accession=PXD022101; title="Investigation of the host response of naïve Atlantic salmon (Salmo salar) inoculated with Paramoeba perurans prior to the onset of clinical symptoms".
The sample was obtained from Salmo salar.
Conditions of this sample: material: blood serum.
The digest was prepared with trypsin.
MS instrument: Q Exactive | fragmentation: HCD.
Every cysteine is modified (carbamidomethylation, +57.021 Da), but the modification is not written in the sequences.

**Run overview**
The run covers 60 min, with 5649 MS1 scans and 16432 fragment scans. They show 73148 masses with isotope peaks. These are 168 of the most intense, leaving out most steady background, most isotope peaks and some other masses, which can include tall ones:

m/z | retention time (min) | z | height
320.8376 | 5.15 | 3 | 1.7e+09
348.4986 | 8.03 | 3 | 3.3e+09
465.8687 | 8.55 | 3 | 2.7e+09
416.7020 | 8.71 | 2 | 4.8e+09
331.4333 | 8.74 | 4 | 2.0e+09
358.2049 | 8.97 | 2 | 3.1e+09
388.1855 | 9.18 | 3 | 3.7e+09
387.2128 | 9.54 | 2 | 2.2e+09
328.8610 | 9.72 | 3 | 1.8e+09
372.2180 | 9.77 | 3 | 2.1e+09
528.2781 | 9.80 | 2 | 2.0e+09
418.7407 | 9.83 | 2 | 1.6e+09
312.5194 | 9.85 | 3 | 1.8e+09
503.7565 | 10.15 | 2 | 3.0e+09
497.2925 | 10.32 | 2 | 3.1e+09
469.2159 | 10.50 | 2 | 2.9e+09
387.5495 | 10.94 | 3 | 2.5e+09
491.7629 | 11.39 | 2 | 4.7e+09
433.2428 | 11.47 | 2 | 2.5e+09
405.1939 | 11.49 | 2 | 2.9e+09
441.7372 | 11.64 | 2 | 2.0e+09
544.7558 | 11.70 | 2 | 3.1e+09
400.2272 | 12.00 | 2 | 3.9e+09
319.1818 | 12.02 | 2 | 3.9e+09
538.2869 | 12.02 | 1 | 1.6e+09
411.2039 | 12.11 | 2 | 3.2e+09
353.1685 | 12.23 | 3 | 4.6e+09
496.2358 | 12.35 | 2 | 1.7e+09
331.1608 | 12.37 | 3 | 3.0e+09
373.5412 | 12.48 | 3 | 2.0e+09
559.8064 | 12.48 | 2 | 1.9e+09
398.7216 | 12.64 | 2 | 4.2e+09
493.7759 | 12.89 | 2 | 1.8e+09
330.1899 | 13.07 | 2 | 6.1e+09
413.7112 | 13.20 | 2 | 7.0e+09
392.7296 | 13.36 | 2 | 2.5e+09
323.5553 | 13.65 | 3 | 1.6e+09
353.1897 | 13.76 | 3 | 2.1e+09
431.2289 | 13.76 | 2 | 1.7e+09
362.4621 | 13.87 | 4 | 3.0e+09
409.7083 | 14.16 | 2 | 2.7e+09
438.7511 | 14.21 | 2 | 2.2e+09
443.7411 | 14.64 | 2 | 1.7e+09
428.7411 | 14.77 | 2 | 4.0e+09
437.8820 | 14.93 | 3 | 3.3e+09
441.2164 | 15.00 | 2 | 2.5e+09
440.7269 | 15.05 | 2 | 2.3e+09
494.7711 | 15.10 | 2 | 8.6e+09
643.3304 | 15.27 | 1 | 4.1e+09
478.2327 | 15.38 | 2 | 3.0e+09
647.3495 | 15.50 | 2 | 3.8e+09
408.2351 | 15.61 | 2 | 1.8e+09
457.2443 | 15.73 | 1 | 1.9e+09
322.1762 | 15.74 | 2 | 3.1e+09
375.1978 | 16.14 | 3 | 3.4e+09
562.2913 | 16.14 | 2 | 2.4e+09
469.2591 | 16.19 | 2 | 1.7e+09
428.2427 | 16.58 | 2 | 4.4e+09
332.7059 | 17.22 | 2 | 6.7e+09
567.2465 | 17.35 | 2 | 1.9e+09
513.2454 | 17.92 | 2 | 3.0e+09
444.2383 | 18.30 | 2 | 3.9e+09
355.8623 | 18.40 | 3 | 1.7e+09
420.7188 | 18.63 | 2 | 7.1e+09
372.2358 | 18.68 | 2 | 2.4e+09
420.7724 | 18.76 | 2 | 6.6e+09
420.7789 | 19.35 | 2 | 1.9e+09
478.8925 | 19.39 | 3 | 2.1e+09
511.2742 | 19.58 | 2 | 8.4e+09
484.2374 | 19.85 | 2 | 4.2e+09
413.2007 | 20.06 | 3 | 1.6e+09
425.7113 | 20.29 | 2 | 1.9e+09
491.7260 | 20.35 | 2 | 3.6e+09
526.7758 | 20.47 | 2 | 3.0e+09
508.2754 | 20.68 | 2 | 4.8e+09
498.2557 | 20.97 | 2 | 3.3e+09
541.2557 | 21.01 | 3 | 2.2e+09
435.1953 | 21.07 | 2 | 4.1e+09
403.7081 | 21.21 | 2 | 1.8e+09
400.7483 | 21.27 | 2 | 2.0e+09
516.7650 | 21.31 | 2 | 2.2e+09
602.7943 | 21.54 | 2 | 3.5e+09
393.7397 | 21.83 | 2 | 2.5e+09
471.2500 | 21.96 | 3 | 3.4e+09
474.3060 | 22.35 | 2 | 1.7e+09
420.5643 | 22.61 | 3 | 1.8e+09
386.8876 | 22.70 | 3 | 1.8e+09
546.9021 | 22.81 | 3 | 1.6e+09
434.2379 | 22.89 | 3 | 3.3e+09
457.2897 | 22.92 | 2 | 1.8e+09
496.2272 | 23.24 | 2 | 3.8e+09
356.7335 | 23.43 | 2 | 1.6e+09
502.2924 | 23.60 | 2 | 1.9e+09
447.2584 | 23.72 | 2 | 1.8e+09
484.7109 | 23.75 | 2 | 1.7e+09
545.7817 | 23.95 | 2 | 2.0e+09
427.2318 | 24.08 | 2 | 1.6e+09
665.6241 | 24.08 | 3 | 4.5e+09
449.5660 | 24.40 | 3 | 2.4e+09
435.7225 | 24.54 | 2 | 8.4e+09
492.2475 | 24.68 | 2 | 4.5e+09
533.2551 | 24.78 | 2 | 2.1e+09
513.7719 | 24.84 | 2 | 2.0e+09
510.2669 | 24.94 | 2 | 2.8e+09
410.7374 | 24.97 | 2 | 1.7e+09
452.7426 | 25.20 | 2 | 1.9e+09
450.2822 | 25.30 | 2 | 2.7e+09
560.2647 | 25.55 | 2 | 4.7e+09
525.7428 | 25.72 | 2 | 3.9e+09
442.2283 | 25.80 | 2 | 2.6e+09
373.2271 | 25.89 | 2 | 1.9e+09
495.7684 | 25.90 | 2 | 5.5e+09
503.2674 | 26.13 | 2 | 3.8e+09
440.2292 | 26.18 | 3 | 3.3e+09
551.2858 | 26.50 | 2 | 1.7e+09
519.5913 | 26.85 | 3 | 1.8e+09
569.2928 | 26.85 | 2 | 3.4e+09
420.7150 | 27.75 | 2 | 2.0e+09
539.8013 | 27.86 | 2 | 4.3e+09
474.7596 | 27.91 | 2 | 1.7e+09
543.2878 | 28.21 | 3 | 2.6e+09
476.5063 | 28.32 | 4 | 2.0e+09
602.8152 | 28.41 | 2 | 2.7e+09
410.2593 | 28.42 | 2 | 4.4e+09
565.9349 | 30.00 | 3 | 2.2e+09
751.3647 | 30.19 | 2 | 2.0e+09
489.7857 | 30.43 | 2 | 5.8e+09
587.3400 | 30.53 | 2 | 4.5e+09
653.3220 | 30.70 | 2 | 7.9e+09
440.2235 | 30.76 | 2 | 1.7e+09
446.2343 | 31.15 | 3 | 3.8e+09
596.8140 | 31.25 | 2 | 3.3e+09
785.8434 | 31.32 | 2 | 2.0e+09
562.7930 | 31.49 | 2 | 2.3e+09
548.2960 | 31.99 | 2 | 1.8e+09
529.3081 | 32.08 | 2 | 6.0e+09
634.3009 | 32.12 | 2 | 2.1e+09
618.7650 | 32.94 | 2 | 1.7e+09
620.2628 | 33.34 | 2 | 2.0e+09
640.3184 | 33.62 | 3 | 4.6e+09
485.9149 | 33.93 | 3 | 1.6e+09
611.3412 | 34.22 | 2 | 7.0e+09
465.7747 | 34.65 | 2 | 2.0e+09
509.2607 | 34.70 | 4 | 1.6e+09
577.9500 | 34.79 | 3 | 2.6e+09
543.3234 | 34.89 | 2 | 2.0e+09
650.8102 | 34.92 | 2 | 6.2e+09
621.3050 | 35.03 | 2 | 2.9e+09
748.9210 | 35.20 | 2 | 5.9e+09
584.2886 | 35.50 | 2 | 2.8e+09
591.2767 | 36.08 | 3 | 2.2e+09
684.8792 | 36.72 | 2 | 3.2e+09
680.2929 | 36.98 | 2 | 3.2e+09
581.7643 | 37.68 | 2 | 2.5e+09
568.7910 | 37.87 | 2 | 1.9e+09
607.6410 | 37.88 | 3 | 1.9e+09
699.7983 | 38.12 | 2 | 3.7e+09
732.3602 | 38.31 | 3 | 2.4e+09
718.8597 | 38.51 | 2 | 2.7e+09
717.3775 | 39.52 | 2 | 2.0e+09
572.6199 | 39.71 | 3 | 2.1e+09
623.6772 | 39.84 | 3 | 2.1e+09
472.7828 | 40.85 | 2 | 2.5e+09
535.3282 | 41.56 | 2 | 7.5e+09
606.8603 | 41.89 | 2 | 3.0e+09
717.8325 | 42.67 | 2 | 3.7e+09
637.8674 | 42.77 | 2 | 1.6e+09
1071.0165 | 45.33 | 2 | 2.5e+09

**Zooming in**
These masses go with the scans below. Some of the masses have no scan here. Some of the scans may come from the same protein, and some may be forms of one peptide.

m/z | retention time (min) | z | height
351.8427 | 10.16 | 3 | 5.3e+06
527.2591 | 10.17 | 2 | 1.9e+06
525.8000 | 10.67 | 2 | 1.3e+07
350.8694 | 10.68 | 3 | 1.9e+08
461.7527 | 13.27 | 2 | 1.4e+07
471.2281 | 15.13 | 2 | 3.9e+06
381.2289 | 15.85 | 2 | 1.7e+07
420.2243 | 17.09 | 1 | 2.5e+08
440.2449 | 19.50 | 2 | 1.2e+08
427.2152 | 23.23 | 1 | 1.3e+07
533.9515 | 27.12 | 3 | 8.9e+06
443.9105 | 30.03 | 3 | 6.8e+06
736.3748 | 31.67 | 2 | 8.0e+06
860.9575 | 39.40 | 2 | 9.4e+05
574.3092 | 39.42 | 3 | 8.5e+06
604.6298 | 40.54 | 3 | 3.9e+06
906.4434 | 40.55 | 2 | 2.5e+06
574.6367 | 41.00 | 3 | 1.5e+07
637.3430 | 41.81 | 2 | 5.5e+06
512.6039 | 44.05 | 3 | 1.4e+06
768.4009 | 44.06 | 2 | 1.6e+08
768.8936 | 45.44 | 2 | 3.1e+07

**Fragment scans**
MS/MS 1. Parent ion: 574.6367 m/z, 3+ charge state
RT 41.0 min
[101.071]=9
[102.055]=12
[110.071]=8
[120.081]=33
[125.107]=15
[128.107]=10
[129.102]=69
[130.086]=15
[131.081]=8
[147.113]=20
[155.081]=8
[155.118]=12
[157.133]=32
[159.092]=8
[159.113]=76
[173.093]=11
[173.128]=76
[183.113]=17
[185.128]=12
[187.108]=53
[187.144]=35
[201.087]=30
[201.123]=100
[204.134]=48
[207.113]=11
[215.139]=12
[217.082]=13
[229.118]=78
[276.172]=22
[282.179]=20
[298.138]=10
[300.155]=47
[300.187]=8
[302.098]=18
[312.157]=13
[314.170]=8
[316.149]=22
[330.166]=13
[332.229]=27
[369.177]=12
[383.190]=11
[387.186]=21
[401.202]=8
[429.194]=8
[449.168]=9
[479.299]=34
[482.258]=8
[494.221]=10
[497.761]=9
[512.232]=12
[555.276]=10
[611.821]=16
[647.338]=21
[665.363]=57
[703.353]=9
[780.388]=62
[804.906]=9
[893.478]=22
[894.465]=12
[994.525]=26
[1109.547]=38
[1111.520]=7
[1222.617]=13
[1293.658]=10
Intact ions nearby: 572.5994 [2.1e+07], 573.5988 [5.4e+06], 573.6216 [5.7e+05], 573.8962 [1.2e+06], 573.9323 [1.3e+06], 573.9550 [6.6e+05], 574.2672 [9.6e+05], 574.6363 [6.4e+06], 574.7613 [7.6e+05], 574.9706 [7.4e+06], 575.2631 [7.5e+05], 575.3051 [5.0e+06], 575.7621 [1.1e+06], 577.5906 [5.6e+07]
Peptide: LSVEALDTLDGEFKGK (firm)
Source protein: creatine kinase (ckm2, B5DGP0) (or a close relative)
Peak assignments:
[101.071]=9 <none>
[102.055]=12 <imm. E>
[110.071]=8 <none>
[120.081]=33 <imm. F>
[125.107]=15 <none>
[128.107]=10 <none>
[129.102]=69 <y1-H2O>
[130.086]=15 <y1-NH3>
[131.081]=8 <none>
[147.113]=20 <y1>
[155.081]=8 <none>
[155.118]=12 <none>
[157.133]=32 <int. AL-CO>
[159.092]=8 <none>
[159.113]=76 <none>
[173.093]=11 <int. EA-CO>
[173.128]=76 <a2>
[183.113]=17 <b2-H2O>
[185.128]=12 <int. AL>
[187.108]=53 <y2-NH3>
[187.144]=35 <int. TL-CO>
[201.087]=30 <int. EA>
[201.123]=100 <b2>
[204.134]=48 <y2>
[207.113]=11 <none>
[215.139]=12 <int. TL>
[217.082]=13 <int. DT>
[229.118]=78 <int. VE>
[276.172]=22 <int. FK>
[282.179]=20 <b3-H2O>
[298.138]=10 <int. SVE-H2O>
[300.155]=47 <int. VEA>
[300.187]=8 <b3>
[302.098]=18 <int. DGE>
[312.157]=13 <int. LDT-H2O>
[314.170]=8 <int. EAL>
[316.149]=22 <int. SVE>
[330.166]=13 <int. LDT>
[332.229]=27 <y3>
[369.177]=12 <none>
[383.190]=11 <none>
[387.186]=21 <int. SVEA>
[401.202]=8 <int. ALDT>
[429.194]=8 <none>
[449.168]=9 <int. DGEF>
[479.299]=34 <y4>
[482.258]=8 <b5-H2O>
[494.221]=10 <none>
[497.761]=9 <y9^2>
[512.232]=12 <none>
[555.276]=10 <y10^2>
[611.821]=16 <y11^2>
[647.338]=21 <y12^2>
[665.363]=57 <y6>
[703.353]=9 <y13-NH3^2>
[780.388]=62 <y7>
[804.906]=9 <y15^2>
[893.478]=22 <y8>
[894.465]=12 <none>
[994.525]=26 <y9>
[1109.547]=38 <y10>
[1111.520]=7 <none>
[1222.617]=13 <y11>
[1293.658]=10 <y12>

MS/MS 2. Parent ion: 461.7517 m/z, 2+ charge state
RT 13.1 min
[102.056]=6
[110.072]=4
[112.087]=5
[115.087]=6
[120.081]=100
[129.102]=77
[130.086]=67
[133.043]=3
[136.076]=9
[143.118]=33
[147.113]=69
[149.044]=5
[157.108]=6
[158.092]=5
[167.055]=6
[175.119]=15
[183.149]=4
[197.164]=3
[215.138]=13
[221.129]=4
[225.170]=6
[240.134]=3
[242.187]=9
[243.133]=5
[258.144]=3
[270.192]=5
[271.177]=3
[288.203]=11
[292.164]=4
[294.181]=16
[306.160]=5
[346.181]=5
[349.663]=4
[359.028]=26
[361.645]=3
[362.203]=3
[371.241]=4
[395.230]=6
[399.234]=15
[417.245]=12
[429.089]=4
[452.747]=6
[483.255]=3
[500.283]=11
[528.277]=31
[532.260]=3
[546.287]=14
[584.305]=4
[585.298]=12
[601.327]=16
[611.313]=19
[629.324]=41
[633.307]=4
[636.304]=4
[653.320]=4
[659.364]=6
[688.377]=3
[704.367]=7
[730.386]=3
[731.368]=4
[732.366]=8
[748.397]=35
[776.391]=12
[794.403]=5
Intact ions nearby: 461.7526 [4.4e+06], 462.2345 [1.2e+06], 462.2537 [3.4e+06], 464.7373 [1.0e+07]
Peptide: RIEETFK (firm)
Source protein: creatine kinase (ckm2, B5DGP0)
Peak assignments:
[102.056]=6 <imm. E>
[110.072]=4 <none>
[112.087]=5 <imm. R-NH3>
[115.087]=6 <none>
[120.081]=100 <imm. F>
[129.102]=77 <y1-H2O>
[130.086]=67 <y1-NH3>
[133.043]=3 <none>
[136.076]=9 <none>
[143.118]=33 <none>
[147.113]=69 <y1>
[149.044]=5 <none>
[157.108]=6 <none>
[158.092]=5 <none>
[167.055]=6 <none>
[175.119]=15 <none>
[183.149]=4 <none>
[197.164]=3 <none>
[215.138]=13 <int. IE-CO>
[221.129]=4 <none>
[225.170]=6 <none>
[240.134]=3 <none>
[242.187]=9 <none>
[243.133]=5 <int. IE>
[258.144]=3 <none>
[270.192]=5 <b2>
[271.177]=3 <none>
[288.203]=11 <none>
[292.164]=4 <none>
[294.181]=16 <y2>
[306.160]=5 <b5-H2O^2>
[346.181]=5 <none>
[349.663]=4 <none>
[359.028]=26 <none>
[361.645]=3 <none>
[362.203]=3 <none>
[371.241]=4 <a3>
[395.230]=6 <y3>
[399.234]=15 <b3>
[417.245]=12 <none>
[429.089]=4 <none>
[452.747]=6 <precursor-H2O^2>
[483.255]=3 <none>
[500.283]=11 <a4>
[528.277]=31 <b4>
[532.260]=3 <none>
[546.287]=14 <none>
[584.305]=4 <none>
[585.298]=12 <none>
[601.327]=16 <a5>
[611.313]=19 <b5-H2O>
[629.324]=41 <b5>
[633.307]=4 <none>
[636.304]=4 <none>
[653.320]=4 <y5>
[659.364]=6 <none>
[688.377]=3 <none>
[704.367]=7 <none>
[730.386]=3 <none>
[731.368]=4 <none>
[732.366]=8 <none>
[748.397]=35 <a6>
[776.391]=12 <b6>
[794.403]=5 <none>

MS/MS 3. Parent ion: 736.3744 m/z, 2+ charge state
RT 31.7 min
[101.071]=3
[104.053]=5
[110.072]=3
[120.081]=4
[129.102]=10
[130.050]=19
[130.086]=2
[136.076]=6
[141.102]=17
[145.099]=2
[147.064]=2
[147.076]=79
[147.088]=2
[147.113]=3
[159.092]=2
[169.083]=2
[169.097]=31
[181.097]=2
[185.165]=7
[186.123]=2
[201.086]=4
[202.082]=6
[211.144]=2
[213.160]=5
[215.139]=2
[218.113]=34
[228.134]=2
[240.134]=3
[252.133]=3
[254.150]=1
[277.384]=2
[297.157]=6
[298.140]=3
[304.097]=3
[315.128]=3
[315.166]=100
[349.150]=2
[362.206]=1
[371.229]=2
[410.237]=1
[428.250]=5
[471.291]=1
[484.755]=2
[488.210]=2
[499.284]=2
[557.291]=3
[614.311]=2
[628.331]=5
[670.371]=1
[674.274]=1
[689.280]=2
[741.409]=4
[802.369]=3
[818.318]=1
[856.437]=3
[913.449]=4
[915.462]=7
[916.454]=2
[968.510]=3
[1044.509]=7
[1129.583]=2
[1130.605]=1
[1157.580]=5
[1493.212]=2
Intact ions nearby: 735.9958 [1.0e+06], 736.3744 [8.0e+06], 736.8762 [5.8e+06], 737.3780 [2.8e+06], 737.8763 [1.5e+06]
Peptide: LEKGEAIDGMIPAQ (firm)
Source protein: creatine kinase (ckm2, B5DGP0)
Peak assignments:
[101.071]=3 <imm. Q>
[104.053]=5 <imm. M>
[110.072]=3 <none>
[120.081]=4 <none>
[129.102]=10 <none>
[130.050]=19 <y1-NH3>
[130.086]=2 <none>
[136.076]=6 <none>
[141.102]=17 <int. PA-CO>
[145.099]=2 <none>
[147.064]=2 <none>
[147.076]=79 <y1>
[147.088]=2 <none>
[147.113]=3 <none>
[159.092]=2 <none>
[169.083]=2 <none>
[169.097]=31 <int. PA>
[181.097]=2 <none>
[185.165]=7 <none>
[186.123]=2 <int. KG>
[201.086]=4 <y2-NH3>
[202.082]=6 <none>
[211.144]=2 <int. IP>
[213.160]=5 <none>
[215.139]=2 <a2>
[218.113]=34 <y2>
[228.134]=2 <none>
[240.134]=3 <none>
[252.133]=3 <none>
[254.150]=1 <none>
[277.384]=2 <none>
[297.157]=6 <y3-H2O>
[298.140]=3 <y3-NH3>
[304.097]=3 <int. DGM>
[315.128]=3 <none>
[315.166]=100 <y3>
[349.150]=2 <none>
[362.206]=1 <b7-H2O^2>
[371.229]=2 <b3>
[410.237]=1 <b4-H2O>
[428.250]=5 <b4>
[471.291]=1 <none>
[484.755]=2 <none>
[488.210]=2 <none>
[499.284]=2 <none>
[557.291]=3 <b5>
[614.311]=2 <none>
[628.331]=5 <b6>
[670.371]=1 <none>
[674.274]=1 <none>
[689.280]=2 <none>
[741.409]=4 <b7>
[802.369]=3 <none>
[818.318]=1 <none>
[856.437]=3 <b8>
[913.449]=4 <b9>
[915.462]=7 <y9>
[916.454]=2 <none>
[968.510]=3 <none>
[1044.509]=7 <b10>
[1129.583]=2 <a11>
[1130.605]=1 <none>
[1157.580]=5 <b11>
[1493.212]=2 <none>

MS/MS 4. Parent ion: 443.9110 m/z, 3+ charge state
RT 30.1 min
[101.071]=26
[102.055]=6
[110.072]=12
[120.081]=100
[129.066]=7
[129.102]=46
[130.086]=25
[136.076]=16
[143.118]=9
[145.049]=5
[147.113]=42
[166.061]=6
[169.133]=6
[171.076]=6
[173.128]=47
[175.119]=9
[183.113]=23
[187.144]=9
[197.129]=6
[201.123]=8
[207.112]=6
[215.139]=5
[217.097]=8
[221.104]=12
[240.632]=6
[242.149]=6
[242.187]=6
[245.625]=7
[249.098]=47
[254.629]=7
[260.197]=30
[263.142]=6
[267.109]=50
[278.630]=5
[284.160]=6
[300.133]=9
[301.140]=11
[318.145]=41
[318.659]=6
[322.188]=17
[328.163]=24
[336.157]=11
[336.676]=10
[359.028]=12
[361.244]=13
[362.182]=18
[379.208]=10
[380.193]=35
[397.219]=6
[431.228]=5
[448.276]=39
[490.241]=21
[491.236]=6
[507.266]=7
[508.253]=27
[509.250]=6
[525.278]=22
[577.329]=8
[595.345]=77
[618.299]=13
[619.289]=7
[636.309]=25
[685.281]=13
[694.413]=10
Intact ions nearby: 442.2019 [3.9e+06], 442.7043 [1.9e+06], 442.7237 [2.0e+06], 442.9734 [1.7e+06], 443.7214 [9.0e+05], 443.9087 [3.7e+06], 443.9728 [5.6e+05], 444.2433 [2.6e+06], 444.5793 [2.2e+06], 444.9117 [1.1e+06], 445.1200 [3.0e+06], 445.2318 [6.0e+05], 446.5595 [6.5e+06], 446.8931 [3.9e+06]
Peptide: EHLQQVFSTLK (firm)
Source protein: Beta-Ala-His dipeptidase (CNDP1, B5X118)
Peak assignments:
[101.071]=26 <imm. Q>
[102.055]=6 <a1>
[110.072]=12 <imm. H>
[120.081]=100 <imm. F>
[129.066]=7 <none>
[129.102]=46 <y1-H2O>
[130.086]=25 <y1-NH3>
[136.076]=16 <none>
[143.118]=9 <none>
[145.049]=5 <none>
[147.113]=42 <y1>
[166.061]=6 <none>
[169.133]=6 <none>
[171.076]=6 <none>
[173.128]=47 <none>
[175.119]=9 <none>
[183.113]=23 <none>
[187.144]=9 <int. TL-CO>
[197.129]=6 <int. TL-H2O>
[201.123]=8 <none>
[207.112]=6 <none>
[215.139]=5 <int. TL>
[217.097]=8 <none>
[221.104]=12 <none>
[240.632]=6 <none>
[242.149]=6 <int. LQ>
[242.187]=6 <y2-H2O>
[245.625]=7 <b4-H2O^2>
[249.098]=47 <b2-H2O>
[254.629]=7 <b4^2>
[260.197]=30 <y2>
[263.142]=6 <none>
[267.109]=50 <b2>
[278.630]=5 <none>
[284.160]=6 <none>
[300.133]=9 <none>
[301.140]=11 <none>
[318.145]=41 <int. FST-H2O>
[318.659]=6 <b5^2>
[322.188]=17 <none>
[328.163]=24 <none>
[336.157]=11 <int. FST>
[336.676]=10 <none>
[359.028]=12 <none>
[361.244]=13 <y3>
[362.182]=18 <b3-H2O>
[379.208]=10 <int. HLQ>
[380.193]=35 <b3>
[397.219]=6 <none>
[431.228]=5 <none>
[448.276]=39 <y4>
[490.241]=21 <b4-H2O>
[491.236]=6 <none>
[507.266]=7 <int. HLQQ>
[508.253]=27 <b4>
[509.250]=6 <none>
[525.278]=22 <none>
[577.329]=8 <y5-H2O>
[595.345]=77 <y5>
[618.299]=13 <b5-H2O>
[619.289]=7 <b5-NH3>
[636.309]=25 <b5>
[685.281]=13 <none>
[694.413]=10 <y6>

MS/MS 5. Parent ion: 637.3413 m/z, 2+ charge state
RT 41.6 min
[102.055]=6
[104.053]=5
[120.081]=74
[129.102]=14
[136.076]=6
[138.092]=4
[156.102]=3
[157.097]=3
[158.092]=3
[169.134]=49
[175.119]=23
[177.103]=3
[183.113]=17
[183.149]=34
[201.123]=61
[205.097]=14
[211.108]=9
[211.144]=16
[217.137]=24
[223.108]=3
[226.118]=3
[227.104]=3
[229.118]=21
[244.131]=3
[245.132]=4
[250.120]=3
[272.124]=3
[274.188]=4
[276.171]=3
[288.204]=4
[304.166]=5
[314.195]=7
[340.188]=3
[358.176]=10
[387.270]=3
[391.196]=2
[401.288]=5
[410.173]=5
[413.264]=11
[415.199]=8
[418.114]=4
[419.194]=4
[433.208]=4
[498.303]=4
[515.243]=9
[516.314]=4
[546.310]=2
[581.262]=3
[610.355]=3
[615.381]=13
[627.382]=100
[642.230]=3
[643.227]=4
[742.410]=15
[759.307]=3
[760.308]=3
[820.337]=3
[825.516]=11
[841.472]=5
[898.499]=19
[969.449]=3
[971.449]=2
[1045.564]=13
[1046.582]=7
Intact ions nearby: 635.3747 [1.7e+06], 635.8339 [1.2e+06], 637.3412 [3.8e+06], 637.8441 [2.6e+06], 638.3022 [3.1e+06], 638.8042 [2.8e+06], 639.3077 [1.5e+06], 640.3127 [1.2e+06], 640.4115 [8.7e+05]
Peptide: EVFGVDPELIR (firm)
Source protein: Beta-Ala-His dipeptidase (CNDP1, B5X118)
Peak assignments:
[102.055]=6 <a1>
[104.053]=5 <none>
[120.081]=74 <imm. F>
[129.102]=14 <int. GV-CO>
[136.076]=6 <none>
[138.092]=4 <none>
[156.102]=3 <none>
[157.097]=3 <int. GV>
[158.092]=3 <y1-NH3>
[169.134]=49 <none>
[175.119]=23 <y1>
[177.103]=3 <int. FG-CO>
[183.113]=17 <none>
[183.149]=34 <none>
[201.123]=61 <a2>
[205.097]=14 <int. FG>
[211.108]=9 <b2-H2O>
[211.144]=16 <none>
[217.137]=24 <none>
[223.108]=3 <none>
[226.118]=3 <none>
[227.104]=3 <int. PE>
[229.118]=21 <b2>
[244.131]=3 <none>
[245.132]=4 <none>
[250.120]=3 <none>
[272.124]=3 <int. GVD>
[274.188]=4 <none>
[276.171]=3 <none>
[288.204]=4 <y2>
[304.166]=5 <int. VFG>
[314.195]=7 <y5^2>
[340.188]=3 <int. PEL>
[358.176]=10 <b3-H2O>
[387.270]=3 <none>
[391.196]=2 <none>
[401.288]=5 <y3>
[410.173]=5 <none>
[413.264]=11 <none>
[415.199]=8 <b4-H2O>
[418.114]=4 <none>
[419.194]=4 <int. FGVD>
[433.208]=4 <b4>
[498.303]=4 <none>
[515.243]=9 <none>
[516.314]=4 <none>
[546.310]=2 <none>
[581.262]=3 <none>
[610.355]=3 <y5-NH3>
[615.381]=13 <none>
[627.382]=100 <y5>
[642.230]=3 <none>
[643.227]=4 <none>
[742.410]=15 <y6>
[759.307]=3 <none>
[760.308]=3 <none>
[820.337]=3 <none>
[825.516]=11 <none>
[841.472]=5 <y7>
[898.499]=19 <y8>
[969.449]=3 <none>
[971.449]=2 <none>
[1045.564]=13 <y9>
[1046.582]=7 <none>

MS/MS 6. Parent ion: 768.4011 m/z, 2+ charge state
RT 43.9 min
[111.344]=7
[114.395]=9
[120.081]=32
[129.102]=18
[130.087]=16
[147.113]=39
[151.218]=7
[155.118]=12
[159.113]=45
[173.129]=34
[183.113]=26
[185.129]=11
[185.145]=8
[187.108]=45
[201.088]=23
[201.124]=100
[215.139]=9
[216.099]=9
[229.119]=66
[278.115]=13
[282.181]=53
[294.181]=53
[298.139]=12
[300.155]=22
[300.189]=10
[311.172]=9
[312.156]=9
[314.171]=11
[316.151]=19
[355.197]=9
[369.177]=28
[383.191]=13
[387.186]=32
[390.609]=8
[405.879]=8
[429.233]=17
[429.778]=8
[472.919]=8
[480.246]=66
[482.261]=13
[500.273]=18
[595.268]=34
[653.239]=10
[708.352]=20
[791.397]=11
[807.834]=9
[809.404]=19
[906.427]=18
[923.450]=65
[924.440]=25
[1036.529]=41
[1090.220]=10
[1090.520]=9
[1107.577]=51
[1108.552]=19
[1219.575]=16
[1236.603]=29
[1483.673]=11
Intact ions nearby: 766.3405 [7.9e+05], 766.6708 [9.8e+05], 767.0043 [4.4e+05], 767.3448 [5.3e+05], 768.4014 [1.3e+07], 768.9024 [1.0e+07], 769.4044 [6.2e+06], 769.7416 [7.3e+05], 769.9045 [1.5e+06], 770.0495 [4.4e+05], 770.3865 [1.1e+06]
Peptide: LSVEALNTLDGEFK (firm)
Source protein: creatine kinase (ckm2, B5DGP0)
Peak assignments:
[111.344]=7 <none>
[114.395]=9 <none>
[120.081]=32 <imm. F>
[129.102]=18 <y1-H2O>
[130.087]=16 <y1-NH3>
[147.113]=39 <y1>
[151.218]=7 <none>
[155.118]=12 <none>
[159.113]=45 <int. SV-CO>
[173.129]=34 <a2>
[183.113]=26 <b2-H2O>
[185.129]=11 <int. AL>
[185.145]=8 <none>
[187.108]=45 <int. SV>
[201.088]=23 <int. EA>
[201.124]=100 <b2>
[215.139]=9 <int. TL>
[216.099]=9 <int. NT>
[229.119]=66 <int. VE>
[278.115]=13 <none>
[282.181]=53 <b3-H2O>
[294.181]=53 <y2>
[298.139]=12 <int. SVE-H2O>
[300.155]=22 <int. VEA>
[300.189]=10 <b3>
[311.172]=9 <none>
[312.156]=9 <none>
[314.171]=11 <int. EAL>
[316.151]=19 <int. SVE>
[355.197]=9 <none>
[369.177]=28 <none>
[383.191]=13 <none>
[387.186]=32 <int. SVEA>
[390.609]=8 <none>
[405.879]=8 <none>
[429.233]=17 <b4>
[429.778]=8 <none>
[472.919]=8 <none>
[480.246]=66 <y4>
[482.261]=13 <b5-H2O>
[500.273]=18 <b5>
[595.268]=34 <y5>
[653.239]=10 <none>
[708.352]=20 <y6>
[791.397]=11 <y7-H2O>
[807.834]=9 <none>
[809.404]=19 <y7>
[906.427]=18 <y8-NH3>
[923.450]=65 <y8>
[924.440]=25 <none>
[1036.529]=41 <y9>
[1090.220]=10 <none>
[1090.520]=9 <y10-NH3>
[1107.577]=51 <y10>
[1108.552]=19 <none>
[1219.575]=16 <y11-NH3>
[1236.603]=29 <y11>
[1483.673]=11 <none>

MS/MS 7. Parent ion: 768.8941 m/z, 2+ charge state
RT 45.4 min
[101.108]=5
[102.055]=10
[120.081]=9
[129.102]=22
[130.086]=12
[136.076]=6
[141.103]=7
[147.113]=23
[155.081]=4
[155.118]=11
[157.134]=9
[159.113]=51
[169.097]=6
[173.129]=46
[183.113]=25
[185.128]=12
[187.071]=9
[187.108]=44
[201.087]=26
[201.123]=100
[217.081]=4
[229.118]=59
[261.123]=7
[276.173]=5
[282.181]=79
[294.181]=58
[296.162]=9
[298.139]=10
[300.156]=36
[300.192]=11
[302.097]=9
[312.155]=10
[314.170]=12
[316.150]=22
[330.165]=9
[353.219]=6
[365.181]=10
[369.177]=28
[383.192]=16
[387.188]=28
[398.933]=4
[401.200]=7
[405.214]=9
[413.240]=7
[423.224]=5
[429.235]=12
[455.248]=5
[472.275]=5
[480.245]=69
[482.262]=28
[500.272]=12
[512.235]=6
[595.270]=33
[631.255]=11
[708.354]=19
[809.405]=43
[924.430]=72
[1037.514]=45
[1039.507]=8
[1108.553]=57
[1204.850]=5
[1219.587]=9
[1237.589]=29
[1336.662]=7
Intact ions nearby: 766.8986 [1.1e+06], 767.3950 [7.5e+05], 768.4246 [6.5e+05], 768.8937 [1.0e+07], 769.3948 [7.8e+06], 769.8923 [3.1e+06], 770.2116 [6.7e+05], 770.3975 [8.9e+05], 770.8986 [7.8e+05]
Against scan 1, the neutral mass is about 185.11 Da lighter. The peaks in common include that scan's b2, b3 and y1. Moved by the same mass: that scan's y4 to 294.18 (y2 here), y6 to 480.25 (y4 here), y7 to 595.27 (y5 here), y8 to 708.35 (y6 here), y9 to 809.41 (y7 here).
Peptide: LSVEALDTLDGEFK (firm)
Source protein: creatine kinase (ckm2, B5DGP0) (or a close relative)
Peak assignments:
[101.108]=5 <imm. K>
[102.055]=10 <imm. E>
[120.081]=9 <imm. F>
[129.102]=22 <y1-H2O>
[130.086]=12 <y1-NH3>
[136.076]=6 <none>
[141.103]=7 <none>
[147.113]=23 <y1>
[155.081]=4 <none>
[155.118]=11 <none>
[157.134]=9 <int. AL-CO>
[159.113]=51 <int. SV-CO>
[169.097]=6 <int. SV-H2O>
[173.129]=46 <a2>
[183.113]=25 <b2-H2O>
[185.128]=12 <int. AL>
[187.071]=9 <int. GE>
[187.108]=44 <int. SV>
[201.087]=26 <int. EA>
[201.123]=100 <b2>
[217.081]=4 <int. DT>
[229.118]=59 <int. VE>
[261.123]=7 <none>
[276.173]=5 <y2-H2O>
[282.181]=79 <b3-H2O>
[294.181]=58 <y2>
[296.162]=9 <int. EAL-H2O>
[298.139]=10 <int. SVE-H2O>
[300.156]=36 <int. VEA>
[300.192]=11 <b3>
[302.097]=9 <int. DGE>
[312.155]=10 <int. LDT-H2O>
[314.170]=12 <int. EAL>
[316.150]=22 <int. SVE>
[330.165]=9 <int. LDT>
[353.219]=6 <none>
[365.181]=10 <none>
[369.177]=28 <none>
[383.192]=16 <none>
[387.188]=28 <int. SVEA>
[398.933]=4 <none>
[401.200]=7 <none>
[405.214]=9 <y3-H2O>
[413.240]=7 <int. VEAL>
[423.224]=5 <y3>
[429.235]=12 <b4>
[455.248]=5 <none>
[472.275]=5 <a5>
[480.245]=69 <y4>
[482.262]=28 <b5-H2O>
[500.272]=12 <b5>
[512.235]=6 <none>
[595.270]=33 <y5>
[631.255]=11 <none>
[708.354]=19 <y6>
[809.405]=43 <y7>
[924.430]=72 <y8>
[1037.514]=45 <y9>
[1039.507]=8 <none>
[1108.553]=57 <y10>
[1204.850]=5 <none>
[1219.587]=9 <y11-H2O>
[1237.589]=29 <y11>
[1336.662]=7 <y12>

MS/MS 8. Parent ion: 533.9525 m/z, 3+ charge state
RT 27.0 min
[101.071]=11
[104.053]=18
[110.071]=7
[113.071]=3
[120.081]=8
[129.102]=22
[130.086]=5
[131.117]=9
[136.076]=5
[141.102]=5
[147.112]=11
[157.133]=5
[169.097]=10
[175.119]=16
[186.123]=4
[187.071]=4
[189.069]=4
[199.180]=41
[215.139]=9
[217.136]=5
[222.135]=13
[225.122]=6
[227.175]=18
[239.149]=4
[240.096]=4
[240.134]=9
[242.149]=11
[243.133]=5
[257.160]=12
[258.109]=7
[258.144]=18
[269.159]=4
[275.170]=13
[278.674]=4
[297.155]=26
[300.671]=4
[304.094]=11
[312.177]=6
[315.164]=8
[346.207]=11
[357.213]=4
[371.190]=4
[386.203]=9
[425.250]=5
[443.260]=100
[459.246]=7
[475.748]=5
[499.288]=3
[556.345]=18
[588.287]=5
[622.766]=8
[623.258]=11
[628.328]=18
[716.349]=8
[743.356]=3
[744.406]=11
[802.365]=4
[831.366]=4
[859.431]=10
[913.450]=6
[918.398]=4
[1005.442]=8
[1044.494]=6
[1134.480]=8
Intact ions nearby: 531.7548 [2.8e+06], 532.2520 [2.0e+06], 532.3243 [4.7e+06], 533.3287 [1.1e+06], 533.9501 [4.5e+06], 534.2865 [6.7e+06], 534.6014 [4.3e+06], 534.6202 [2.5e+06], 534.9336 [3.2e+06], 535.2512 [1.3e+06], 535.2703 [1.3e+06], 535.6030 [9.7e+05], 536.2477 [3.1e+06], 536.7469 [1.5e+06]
Against scan 3, this peptide measures about 128.10 Da heavier. Recurring here: that scan's b6 and b10. Shifted by that mass: scan 3's y1 to 275.17 (y2 here), y2 to 346.21 (y3 here), y3 to 443.26 (y4 here).
Peptide: LEKGEAIDGMIPAQK (firm)
Source protein: creatine kinase (ckm2, B5DGP0)
Peak assignments:
[101.071]=11 <imm. Q>
[104.053]=18 <imm. M>
[110.071]=7 <none>
[113.071]=3 <none>
[120.081]=8 <none>
[129.102]=22 <y1-H2O>
[130.086]=5 <y1-NH3>
[131.117]=9 <none>
[136.076]=5 <none>
[141.102]=5 <int. PA-CO>
[147.112]=11 <y1>
[157.133]=5 <none>
[169.097]=10 <int. PA>
[175.119]=16 <none>
[186.123]=4 <int. KG>
[187.071]=4 <int. GE>
[189.069]=4 <int. GM>
[199.180]=41 <none>
[215.139]=9 <a2>
[217.136]=5 <none>
[222.135]=13 <y4^2>
[225.122]=6 <b2-H2O>
[227.175]=18 <none>
[239.149]=4 <none>
[240.096]=4 <int. GEA-H2O>
[240.134]=9 <none>
[242.149]=11 <none>
[243.133]=5 <b2>
[257.160]=12 <y2-H2O>
[258.109]=7 <int. GEA>
[258.144]=18 <y2-NH3>
[269.159]=4 <none>
[275.170]=13 <y2>
[278.674]=4 <y5^2>
[297.155]=26 <int. PAQ>
[300.671]=4 <none>
[304.094]=11 <int. DGM>
[312.177]=6 <none>
[315.164]=8 <int. EKG>
[346.207]=11 <y3>
[357.213]=4 <none>
[371.190]=4 <int. GEAI>
[386.203]=9 <int. KGEA>
[425.250]=5 <y4-H2O>
[443.260]=100 <y4>
[459.246]=7 <none>
[475.748]=5 <none>
[499.288]=3 <none>
[556.345]=18 <y5>
[588.287]=5 <none>
[622.766]=8 <none>
[623.258]=11 <none>
[628.328]=18 <b6>
[716.349]=8 <none>
[743.356]=3 <none>
[744.406]=11 <y7>
[802.365]=4 <none>
[831.366]=4 <none>
[859.431]=10 <y8>
[913.450]=6 <none>
[918.398]=4 <none>
[1005.442]=8 <none>
[1044.494]=6 <b10>
[1134.480]=8 <none>
Probable co-eluting peptide: ILLQESSDQEFHR/3 at m/z 534.60, with 175.12 y1; 227.18 b2; 312.18 y2; 459.25 y3; 588.29 y4; 716.35 y5; 831.37 y6; 918.40 y7; 1005.44 y8; 1134.48 y9

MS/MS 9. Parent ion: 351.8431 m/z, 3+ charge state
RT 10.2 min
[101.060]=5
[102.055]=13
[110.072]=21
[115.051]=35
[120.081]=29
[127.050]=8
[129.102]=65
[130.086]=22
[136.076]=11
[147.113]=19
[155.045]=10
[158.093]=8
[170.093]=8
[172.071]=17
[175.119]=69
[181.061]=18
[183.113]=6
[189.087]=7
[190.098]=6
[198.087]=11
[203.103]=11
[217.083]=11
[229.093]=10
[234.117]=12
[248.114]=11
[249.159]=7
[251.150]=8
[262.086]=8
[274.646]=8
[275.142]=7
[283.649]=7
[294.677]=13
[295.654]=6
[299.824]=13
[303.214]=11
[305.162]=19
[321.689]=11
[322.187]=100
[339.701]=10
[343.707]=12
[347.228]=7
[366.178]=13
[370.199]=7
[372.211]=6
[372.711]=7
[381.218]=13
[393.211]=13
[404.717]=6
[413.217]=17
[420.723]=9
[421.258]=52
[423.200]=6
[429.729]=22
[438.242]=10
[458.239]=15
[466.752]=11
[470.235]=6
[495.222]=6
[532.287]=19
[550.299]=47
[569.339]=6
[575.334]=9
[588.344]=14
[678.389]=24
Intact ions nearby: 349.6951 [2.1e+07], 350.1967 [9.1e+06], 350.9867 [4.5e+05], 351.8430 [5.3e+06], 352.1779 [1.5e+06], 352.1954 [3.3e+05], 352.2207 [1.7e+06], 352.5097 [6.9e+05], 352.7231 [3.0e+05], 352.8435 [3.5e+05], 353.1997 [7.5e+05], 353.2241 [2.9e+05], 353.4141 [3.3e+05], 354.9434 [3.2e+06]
Peptide: GGNM[+15.9949]KEVFR (firm)
Source protein: creatine kinase (ckm2, B5DGP0)
Peak assignments:
[101.060]=5 <none>
[102.055]=13 <imm. E>
[110.072]=21 <none>
[115.051]=35 <b2>
[120.081]=29 <imm. F>
[127.050]=8 <none>
[129.102]=65 <none>
[130.086]=22 <none>
[136.076]=11 <none>
[147.113]=19 <none>
[155.045]=10 <none>
[158.093]=8 <y1-NH3>
[170.093]=8 <none>
[172.071]=17 <int. GN>
[175.119]=69 <y1>
[181.061]=18 <none>
[183.113]=6 <none>
[189.087]=7 <none>
[190.098]=6 <none>
[198.087]=11 <none>
[203.103]=11 <none>
[217.083]=11 <none>
[229.093]=10 <b3>
[234.117]=12 <none>
[248.114]=11 <none>
[249.159]=7 <none>
[251.150]=8 <none>
[262.086]=8 <int. NM[+15.9949]>
[274.646]=8 <none>
[275.142]=7 <none>
[283.649]=7 <none>
[294.677]=13 <none>
[295.654]=6 <none>
[299.824]=13 <none>
[303.214]=11 <none>
[305.162]=19 <y2-NH3>
[321.689]=11 <none>
[322.187]=100 <y2>
[339.701]=10 <y5^2>
[343.707]=12 <none>
[347.228]=7 <none>
[366.178]=13 <none>
[370.199]=7 <none>
[372.211]=6 <none>
[372.711]=7 <none>
[381.218]=13 <y6-CH4SO^2>
[393.211]=13 <none>
[404.717]=6 <none>
[413.217]=17 <y6^2>
[420.723]=9 <none>
[421.258]=52 <y3>
[423.200]=6 <none>
[429.729]=22 <none>
[438.242]=10 <y7-CH4SO^2>
[458.239]=15 <none>
[466.752]=11 <none>
[470.235]=6 <y7^2>
[495.222]=6 <none>
[532.287]=19 <y4-H2O>
[550.299]=47 <y4>
[569.339]=6 <none>
[575.334]=9 <none>
[588.344]=14 <none>
[678.389]=24 <y5>

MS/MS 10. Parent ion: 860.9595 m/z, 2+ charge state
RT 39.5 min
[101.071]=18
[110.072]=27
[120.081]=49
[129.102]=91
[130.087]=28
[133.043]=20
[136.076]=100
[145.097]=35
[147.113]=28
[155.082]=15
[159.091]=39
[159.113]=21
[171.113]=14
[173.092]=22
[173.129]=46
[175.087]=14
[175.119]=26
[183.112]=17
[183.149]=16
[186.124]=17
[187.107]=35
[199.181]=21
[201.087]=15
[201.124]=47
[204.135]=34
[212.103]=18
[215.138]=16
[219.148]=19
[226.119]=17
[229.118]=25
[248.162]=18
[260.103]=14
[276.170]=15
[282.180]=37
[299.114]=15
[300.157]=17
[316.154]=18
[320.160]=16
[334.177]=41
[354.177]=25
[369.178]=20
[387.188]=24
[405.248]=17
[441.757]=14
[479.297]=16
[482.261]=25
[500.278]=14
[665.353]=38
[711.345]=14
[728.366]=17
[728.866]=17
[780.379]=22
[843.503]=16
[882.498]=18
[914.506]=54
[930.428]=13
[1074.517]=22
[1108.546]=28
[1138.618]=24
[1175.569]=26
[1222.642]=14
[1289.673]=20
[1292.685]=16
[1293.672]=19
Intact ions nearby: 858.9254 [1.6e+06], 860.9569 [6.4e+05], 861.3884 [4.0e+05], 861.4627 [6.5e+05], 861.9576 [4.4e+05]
Against scan 6, this peptide measures about 185.12 Da heavier. Recurring here: that scan's b2, b5 and y1. Moved by the same mass: that scan's y2 to 479.30 (y4 here), y4 to 665.35 (y6 here), y5 to 780.38 (y7 here), y8 to 1108.55 (y10 here), y10 to 1292.69 (y12 here).
Peptide: LSVEALNTLDGEFKGK (firm)
Source protein: creatine kinase (ckm2, B5DGP0)
Peak assignments:
[101.071]=18 <none>
[110.072]=27 <none>
[120.081]=49 <imm. F>
[129.102]=91 <y1-H2O>
[130.087]=28 <y1-NH3>
[133.043]=20 <none>
[136.076]=100 <none>
[145.097]=35 <none>
[147.113]=28 <y1>
[155.082]=15 <none>
[159.091]=39 <none>
[159.113]=21 <none>
[171.113]=14 <none>
[173.092]=22 <none>
[173.129]=46 <a2>
[175.087]=14 <none>
[175.119]=26 <none>
[183.112]=17 <b2-H2O>
[183.149]=16 <none>
[186.124]=17 <y2-H2O>
[187.107]=35 <y2-NH3>
[199.181]=21 <none>
[201.087]=15 <none>
[201.124]=47 <b2>
[204.135]=34 <y2>
[212.103]=18 <none>
[215.138]=16 <none>
[219.148]=19 <none>
[226.119]=17 <none>
[229.118]=25 <none>
[248.162]=18 <none>
[260.103]=14 <none>
[276.170]=15 <none>
[282.180]=37 <b3-H2O>
[299.114]=15 <none>
[300.157]=17 <int. VEA>
[316.154]=18 <none>
[320.160]=16 <none>
[334.177]=41 <none>
[354.177]=25 <none>
[369.178]=20 <none>
[387.188]=24 <int. SVEA>
[405.248]=17 <none>
[441.757]=14 <none>
[479.297]=16 <y4>
[482.261]=25 <b5-H2O>
[500.278]=14 <b5>
[665.353]=38 <y6>
[711.345]=14 <none>
[728.366]=17 <none>
[728.866]=17 <none>
[780.379]=22 <y7>
[843.503]=16 <none>
[882.498]=18 <none>
[914.506]=54 <none>
[930.428]=13 <none>
[1074.517]=22 <none>
[1108.546]=28 <y10>
[1138.618]=24 <none>
[1175.569]=26 <none>
[1222.642]=14 <none>
[1289.673]=20 <none>
[1292.685]=16 <y12>
[1293.672]=19 <none>

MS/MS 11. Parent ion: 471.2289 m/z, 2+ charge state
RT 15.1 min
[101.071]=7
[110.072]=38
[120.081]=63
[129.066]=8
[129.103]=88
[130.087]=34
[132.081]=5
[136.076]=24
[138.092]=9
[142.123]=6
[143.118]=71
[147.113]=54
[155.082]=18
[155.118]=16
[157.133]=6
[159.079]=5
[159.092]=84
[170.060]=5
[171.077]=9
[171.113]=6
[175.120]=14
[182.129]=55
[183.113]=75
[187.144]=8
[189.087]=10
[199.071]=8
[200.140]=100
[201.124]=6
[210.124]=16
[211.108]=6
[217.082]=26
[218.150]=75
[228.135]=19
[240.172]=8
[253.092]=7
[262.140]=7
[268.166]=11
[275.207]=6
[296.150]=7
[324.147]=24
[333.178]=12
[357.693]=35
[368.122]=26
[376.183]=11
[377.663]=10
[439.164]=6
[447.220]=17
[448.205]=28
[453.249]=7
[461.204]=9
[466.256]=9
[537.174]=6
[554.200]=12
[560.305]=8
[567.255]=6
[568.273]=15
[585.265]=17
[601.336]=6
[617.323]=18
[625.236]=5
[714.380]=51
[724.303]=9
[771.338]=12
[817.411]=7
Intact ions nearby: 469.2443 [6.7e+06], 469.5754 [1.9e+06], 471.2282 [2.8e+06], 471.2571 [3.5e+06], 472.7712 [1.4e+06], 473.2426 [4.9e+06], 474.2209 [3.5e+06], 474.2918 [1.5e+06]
Peptide: GIWHN[+0.9840]DAK (firm)
Source protein: creatine kinase (ckm2, B5DGP0)
Peak assignments:
[101.071]=7 <none>
[110.072]=38 <imm. H>
[120.081]=63 <none>
[129.066]=8 <none>
[129.103]=88 <y1-H2O>
[130.087]=34 <y1-NH3>
[132.081]=5 <none>
[136.076]=24 <none>
[138.092]=9 <none>
[142.123]=6 <none>
[143.118]=71 <a2>
[147.113]=54 <y1>
[155.082]=18 <none>
[155.118]=16 <none>
[157.133]=6 <none>
[159.079]=5 <none>
[159.092]=84 <imm. W>
[170.060]=5 <none>
[171.077]=9 <none>
[171.113]=6 <b2>
[175.120]=14 <none>
[182.129]=55 <none>
[183.113]=75 <none>
[187.144]=8 <none>
[189.087]=10 <none>
[199.071]=8 <none>
[200.140]=100 <y2-H2O>
[201.124]=6 <y2-NH3>
[210.124]=16 <none>
[211.108]=6 <none>
[217.082]=26 <none>
[218.150]=75 <y2>
[228.135]=19 <none>
[240.172]=8 <none>
[253.092]=7 <none>
[262.140]=7 <none>
[268.166]=11 <none>
[275.207]=6 <none>
[296.150]=7 <none>
[324.147]=24 <none>
[333.178]=12 <y3>
[357.693]=35 <none>
[368.122]=26 <int. HN[+0.9840]D>
[376.183]=11 <none>
[377.663]=10 <y6-NH3^2>
[439.164]=6 <none>
[447.220]=17 <none>
[448.205]=28 <y4>
[453.249]=7 <none>
[461.204]=9 <none>
[466.256]=9 <none>
[537.174]=6 <none>
[554.200]=12 <int. WHN[+0.9840]D>
[560.305]=8 <none>
[567.255]=6 <y5-H2O>
[568.273]=15 <none>
[585.265]=17 <y5>
[601.336]=6 <none>
[617.323]=18 <none>
[625.236]=5 <none>
[714.380]=51 <none>
[724.303]=9 <b6>
[771.338]=12 <y6>
[817.411]=7 <none>

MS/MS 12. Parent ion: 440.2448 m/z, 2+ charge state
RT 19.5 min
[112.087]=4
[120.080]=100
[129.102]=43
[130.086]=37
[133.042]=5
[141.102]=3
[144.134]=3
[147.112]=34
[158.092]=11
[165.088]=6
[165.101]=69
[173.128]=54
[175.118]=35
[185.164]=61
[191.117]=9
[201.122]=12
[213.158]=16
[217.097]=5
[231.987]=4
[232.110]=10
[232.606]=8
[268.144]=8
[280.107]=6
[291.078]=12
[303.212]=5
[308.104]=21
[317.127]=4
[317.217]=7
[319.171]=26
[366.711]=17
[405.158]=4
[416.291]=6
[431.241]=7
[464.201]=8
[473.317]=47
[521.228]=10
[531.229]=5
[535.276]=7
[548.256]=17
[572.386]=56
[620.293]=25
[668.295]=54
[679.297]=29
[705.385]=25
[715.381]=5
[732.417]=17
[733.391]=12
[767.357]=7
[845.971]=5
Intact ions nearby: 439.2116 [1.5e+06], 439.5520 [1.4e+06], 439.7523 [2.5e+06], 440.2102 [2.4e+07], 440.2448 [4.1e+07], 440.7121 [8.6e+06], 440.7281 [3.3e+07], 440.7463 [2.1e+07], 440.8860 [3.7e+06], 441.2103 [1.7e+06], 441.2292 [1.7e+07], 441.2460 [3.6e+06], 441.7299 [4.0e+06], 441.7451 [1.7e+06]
Peptide: FCVGLKR (firm)
Source protein: creatine kinase (ckm2, B5DGP0)
Peak assignments:
[112.087]=4 <imm. R-NH3>
[120.080]=100 <imm. F>
[129.102]=43 <none>
[130.086]=37 <none>
[133.042]=5 <imm. C(cam)>
[141.102]=3 <none>
[144.134]=3 <none>
[147.112]=34 <none>
[158.092]=11 <y1-NH3>
[165.088]=6 <none>
[165.101]=69 <none>
[173.128]=54 <none>
[175.118]=35 <y1>
[185.164]=61 <none>
[191.117]=9 <none>
[201.122]=12 <none>
[213.158]=16 <none>
[217.097]=5 <none>
[231.987]=4 <none>
[232.110]=10 <none>
[232.606]=8 <none>
[268.144]=8 <none>
[280.107]=6 <a2>
[291.078]=12 <none>
[303.212]=5 <y2>
[308.104]=21 <b2>
[317.127]=4 <int. CVG>
[317.217]=7 <none>
[319.171]=26 <none>
[366.711]=17 <y6^2>
[405.158]=4 <none>
[416.291]=6 <y3>
[431.241]=7 <precursor-H2O^2>
[464.201]=8 <none>
[473.317]=47 <y4>
[521.228]=10 <none>
[531.229]=5 <none>
[535.276]=7 <none>
[548.256]=17 <none>
[572.386]=56 <y5>
[620.293]=25 <none>
[668.295]=54 <none>
[679.297]=29 <none>
[705.385]=25 <none>
[715.381]=5 <y6-NH3>
[732.417]=17 <y6>
[733.391]=12 <none>
[767.357]=7 <none>
[845.971]=5 <none>

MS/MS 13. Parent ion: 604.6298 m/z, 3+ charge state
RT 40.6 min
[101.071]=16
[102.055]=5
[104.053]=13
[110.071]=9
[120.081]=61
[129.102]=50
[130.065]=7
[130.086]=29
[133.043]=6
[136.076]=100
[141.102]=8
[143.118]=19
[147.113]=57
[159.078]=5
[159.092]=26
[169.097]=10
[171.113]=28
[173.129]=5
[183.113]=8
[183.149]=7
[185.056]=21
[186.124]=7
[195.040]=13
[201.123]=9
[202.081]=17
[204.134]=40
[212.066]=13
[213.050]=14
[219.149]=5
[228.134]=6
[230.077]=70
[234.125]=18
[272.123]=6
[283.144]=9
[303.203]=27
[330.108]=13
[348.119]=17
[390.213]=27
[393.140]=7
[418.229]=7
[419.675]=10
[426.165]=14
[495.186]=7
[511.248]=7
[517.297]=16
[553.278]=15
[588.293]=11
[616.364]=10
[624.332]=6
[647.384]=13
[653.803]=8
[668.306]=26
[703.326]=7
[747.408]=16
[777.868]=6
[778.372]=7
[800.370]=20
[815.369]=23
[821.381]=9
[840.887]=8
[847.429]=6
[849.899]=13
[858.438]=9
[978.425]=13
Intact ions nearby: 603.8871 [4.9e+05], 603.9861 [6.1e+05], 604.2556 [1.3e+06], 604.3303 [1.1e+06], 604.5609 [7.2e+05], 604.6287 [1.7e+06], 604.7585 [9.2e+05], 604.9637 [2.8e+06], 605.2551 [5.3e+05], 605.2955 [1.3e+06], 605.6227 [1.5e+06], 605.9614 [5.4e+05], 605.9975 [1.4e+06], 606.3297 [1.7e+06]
Peptide: LGSSEVDQVQMVVDGVK with a sodium ion in place of a proton (+21.982 Da) (unlocalised) (good)
Source protein: creatine kinase (ckm2, B5DGP0)
Peak assignments:
[101.071]=16 <imm. Q>
[102.055]=5 <imm. E>
[104.053]=13 <imm. M>
[110.071]=9 <none>
[120.081]=61 <none>
[129.102]=50 <y1-H2O>
[130.065]=7 <none>
[130.086]=29 <y1-NH3>
[133.043]=6 <none>
[136.076]=100 <none>
[141.102]=8 <none>
[143.118]=19 <a2>
[147.113]=57 <y1>
[159.078]=5 <none>
[159.092]=26 <none>
[169.097]=10 <none>
[171.113]=28 <b2>
[173.129]=5 <none>
[183.113]=8 <none>
[183.149]=7 <none>
[185.056]=21 <none>
[186.124]=7 <none>
[195.040]=13 <none>
[201.123]=9 <none>
[202.081]=17 <none>
[204.134]=40 <none>
[212.066]=13 <none>
[213.050]=14 <none>
[219.149]=5 <none>
[228.134]=6 <none>
[230.077]=70 <none>
[234.125]=18 <none>
[272.123]=6 <int. VDG>
[283.144]=9 <none>
[303.203]=27 <y3>
[330.108]=13 <none>
[348.119]=17 <none>
[390.213]=27 <none>
[393.140]=7 <none>
[418.229]=7 <y4>
[419.675]=10 <none>
[426.165]=14 <none>
[495.186]=7 <none>
[511.248]=7 <none>
[517.297]=16 <y5>
[553.278]=15 <none>
[588.293]=11 <none>
[616.364]=10 <y6>
[624.332]=6 <none>
[647.384]=13 <none>
[653.803]=8 <none>
[668.306]=26 <none>
[703.326]=7 <none>
[747.408]=16 <y7>
[777.868]=6 <y14^2>
[778.372]=7 <y14^2 isotope>
[800.370]=20 <none>
[815.369]=23 <none>
[821.381]=9 <none>
[840.887]=8 <y16-H2O^2>
[847.429]=6 <none>
[849.899]=13 <y16^2>
[858.438]=9 <y8-NH3>
[978.425]=13 <none>

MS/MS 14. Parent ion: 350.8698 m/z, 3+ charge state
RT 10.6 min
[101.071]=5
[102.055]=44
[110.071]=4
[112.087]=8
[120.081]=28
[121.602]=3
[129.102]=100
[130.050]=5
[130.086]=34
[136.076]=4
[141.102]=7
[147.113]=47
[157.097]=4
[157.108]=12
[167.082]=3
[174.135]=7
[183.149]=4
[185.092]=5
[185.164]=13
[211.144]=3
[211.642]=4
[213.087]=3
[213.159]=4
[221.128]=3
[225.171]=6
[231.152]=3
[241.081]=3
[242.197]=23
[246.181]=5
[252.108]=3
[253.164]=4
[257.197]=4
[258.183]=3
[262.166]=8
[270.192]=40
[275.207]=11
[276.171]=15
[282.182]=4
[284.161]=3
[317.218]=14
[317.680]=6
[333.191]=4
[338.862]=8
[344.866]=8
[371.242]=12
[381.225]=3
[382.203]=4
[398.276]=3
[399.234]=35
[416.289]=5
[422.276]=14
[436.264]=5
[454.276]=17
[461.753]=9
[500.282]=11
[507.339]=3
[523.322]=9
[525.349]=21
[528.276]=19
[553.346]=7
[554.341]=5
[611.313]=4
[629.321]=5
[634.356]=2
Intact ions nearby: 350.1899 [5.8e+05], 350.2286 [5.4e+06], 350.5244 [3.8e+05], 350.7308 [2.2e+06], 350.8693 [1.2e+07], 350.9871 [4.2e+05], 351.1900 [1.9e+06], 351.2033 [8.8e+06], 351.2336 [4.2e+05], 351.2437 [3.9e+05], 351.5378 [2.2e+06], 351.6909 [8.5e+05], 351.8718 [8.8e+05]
Against scan 2, the neutral mass is about 128.10 Da heavier. The peaks in common include that scan's b2, b3, b4, b5 and y1. Shifted by that mass: scan 2's y2 to 422.28 (y3 here), y3 to 523.32 (y4 here).
Peptide: RIEETFKK (firm)
Source protein: creatine kinase (ckm2, B5DGP0)
Peak assignments:
[101.071]=5 <none>
[102.055]=44 <imm. E>
[110.071]=4 <none>
[112.087]=8 <imm. R-NH3>
[120.081]=28 <imm. F>
[121.602]=3 <none>
[129.102]=100 <y1-H2O>
[130.050]=5 <none>
[130.086]=34 <y1-NH3>
[136.076]=4 <none>
[141.102]=7 <none>
[147.113]=47 <y1>
[157.097]=4 <none>
[157.108]=12 <none>
[167.082]=3 <none>
[174.135]=7 <none>
[183.149]=4 <none>
[185.092]=5 <none>
[185.164]=13 <none>
[211.144]=3 <none>
[211.642]=4 <y3^2>
[213.087]=3 <none>
[213.159]=4 <none>
[221.128]=3 <none>
[225.171]=6 <none>
[231.152]=3 <none>
[241.081]=3 <none>
[242.197]=23 <a2>
[246.181]=5 <none>
[252.108]=3 <none>
[253.164]=4 <b2-NH3>
[257.197]=4 <y2-H2O>
[258.183]=3 <y2-NH3>
[262.166]=8 <y4^2>
[270.192]=40 <b2>
[275.207]=11 <y2>
[276.171]=15 <int. FK>
[282.182]=4 <none>
[284.161]=3 <none>
[317.218]=14 <none>
[317.680]=6 <y5-H2O^2>
[333.191]=4 <none>
[338.862]=8 <none>
[344.866]=8 <precursor-H2O^3>
[371.242]=12 <a3>
[381.225]=3 <b3-H2O>
[382.203]=4 <none>
[398.276]=3 <none>
[399.234]=35 <b3>
[416.289]=5 <none>
[422.276]=14 <y3>
[436.264]=5 <none>
[454.276]=17 <none>
[461.753]=9 <none>
[500.282]=11 <a4>
[507.339]=3 <none>
[523.322]=9 <y4>
[525.349]=21 <none>
[528.276]=19 <b4>
[553.346]=7 <none>
[554.341]=5 <none>
[611.313]=4 <b5-H2O>
[629.321]=5 <b5>
[634.356]=2 <y5-H2O>

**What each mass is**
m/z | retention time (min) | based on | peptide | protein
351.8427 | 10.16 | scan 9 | GGNM[+15.9949]KEVFR | ckm2
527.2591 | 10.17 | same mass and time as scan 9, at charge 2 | GGNM[+15.9949]KEVFR | ckm2
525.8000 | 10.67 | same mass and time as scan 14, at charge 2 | RIEETFKK | ckm2
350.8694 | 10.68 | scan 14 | RIEETFKK | ckm2
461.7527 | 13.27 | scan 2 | RIEETFK | ckm2
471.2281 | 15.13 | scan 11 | GIWHN[+0.9840]DAK | ckm2
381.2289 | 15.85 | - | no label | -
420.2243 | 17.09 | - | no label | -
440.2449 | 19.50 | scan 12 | FCVGLKR | ckm2
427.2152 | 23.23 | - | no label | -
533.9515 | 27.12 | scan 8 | LEKGEAIDGMIPAQK | ckm2
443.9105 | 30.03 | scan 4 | EHLQQVFSTLK | CNDP1
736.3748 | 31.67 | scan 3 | LEKGEAIDGMIPAQ | ckm2
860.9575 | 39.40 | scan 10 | LSVEALNTLDGEFKGK | ckm2
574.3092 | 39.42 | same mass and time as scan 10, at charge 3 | LSVEALNTLDGEFKGK | ckm2
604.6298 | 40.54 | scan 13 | LGSSEVDQVQMVVDGVK, carrying a sodium ion in place of a proton (+21.982 Da) at an undetermined site | ckm2
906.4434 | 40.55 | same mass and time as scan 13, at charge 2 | LGSSEVDQVQMVVDGVK and a sodium ion in place of a proton (+21.982 Da), position not fixed by the fragments | ckm2
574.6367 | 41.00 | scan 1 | LSVEALDTLDGEFKGK | ckm2 (or a close relative)
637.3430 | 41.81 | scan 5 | EVFGVDPELIR | CNDP1
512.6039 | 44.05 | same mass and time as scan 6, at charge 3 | LSVEALNTLDGEFK | ckm2
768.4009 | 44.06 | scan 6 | LSVEALNTLDGEFK | ckm2
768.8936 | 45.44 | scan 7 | LSVEALDTLDGEFK | ckm2 (or a close relative)

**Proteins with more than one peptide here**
- Scans 1, 2, 3, 6, 7, 8, 9, 10, 11, 12, 13 and 14: 12 peptides of creatine kinase (ckm2, B5DGP0). These scans cover residues 157-172, 216-223, 243-251, 253-266, 342-358 and 367-381 of its 381 residues. 2 of the peptides could also come from a close relative.
- Scans 4 and 5: 2 peptides of Beta-Ala-His dipeptidase (CNDP1, B5X118). These scans cover residues 356-366 and 400-410 of its 471 residues.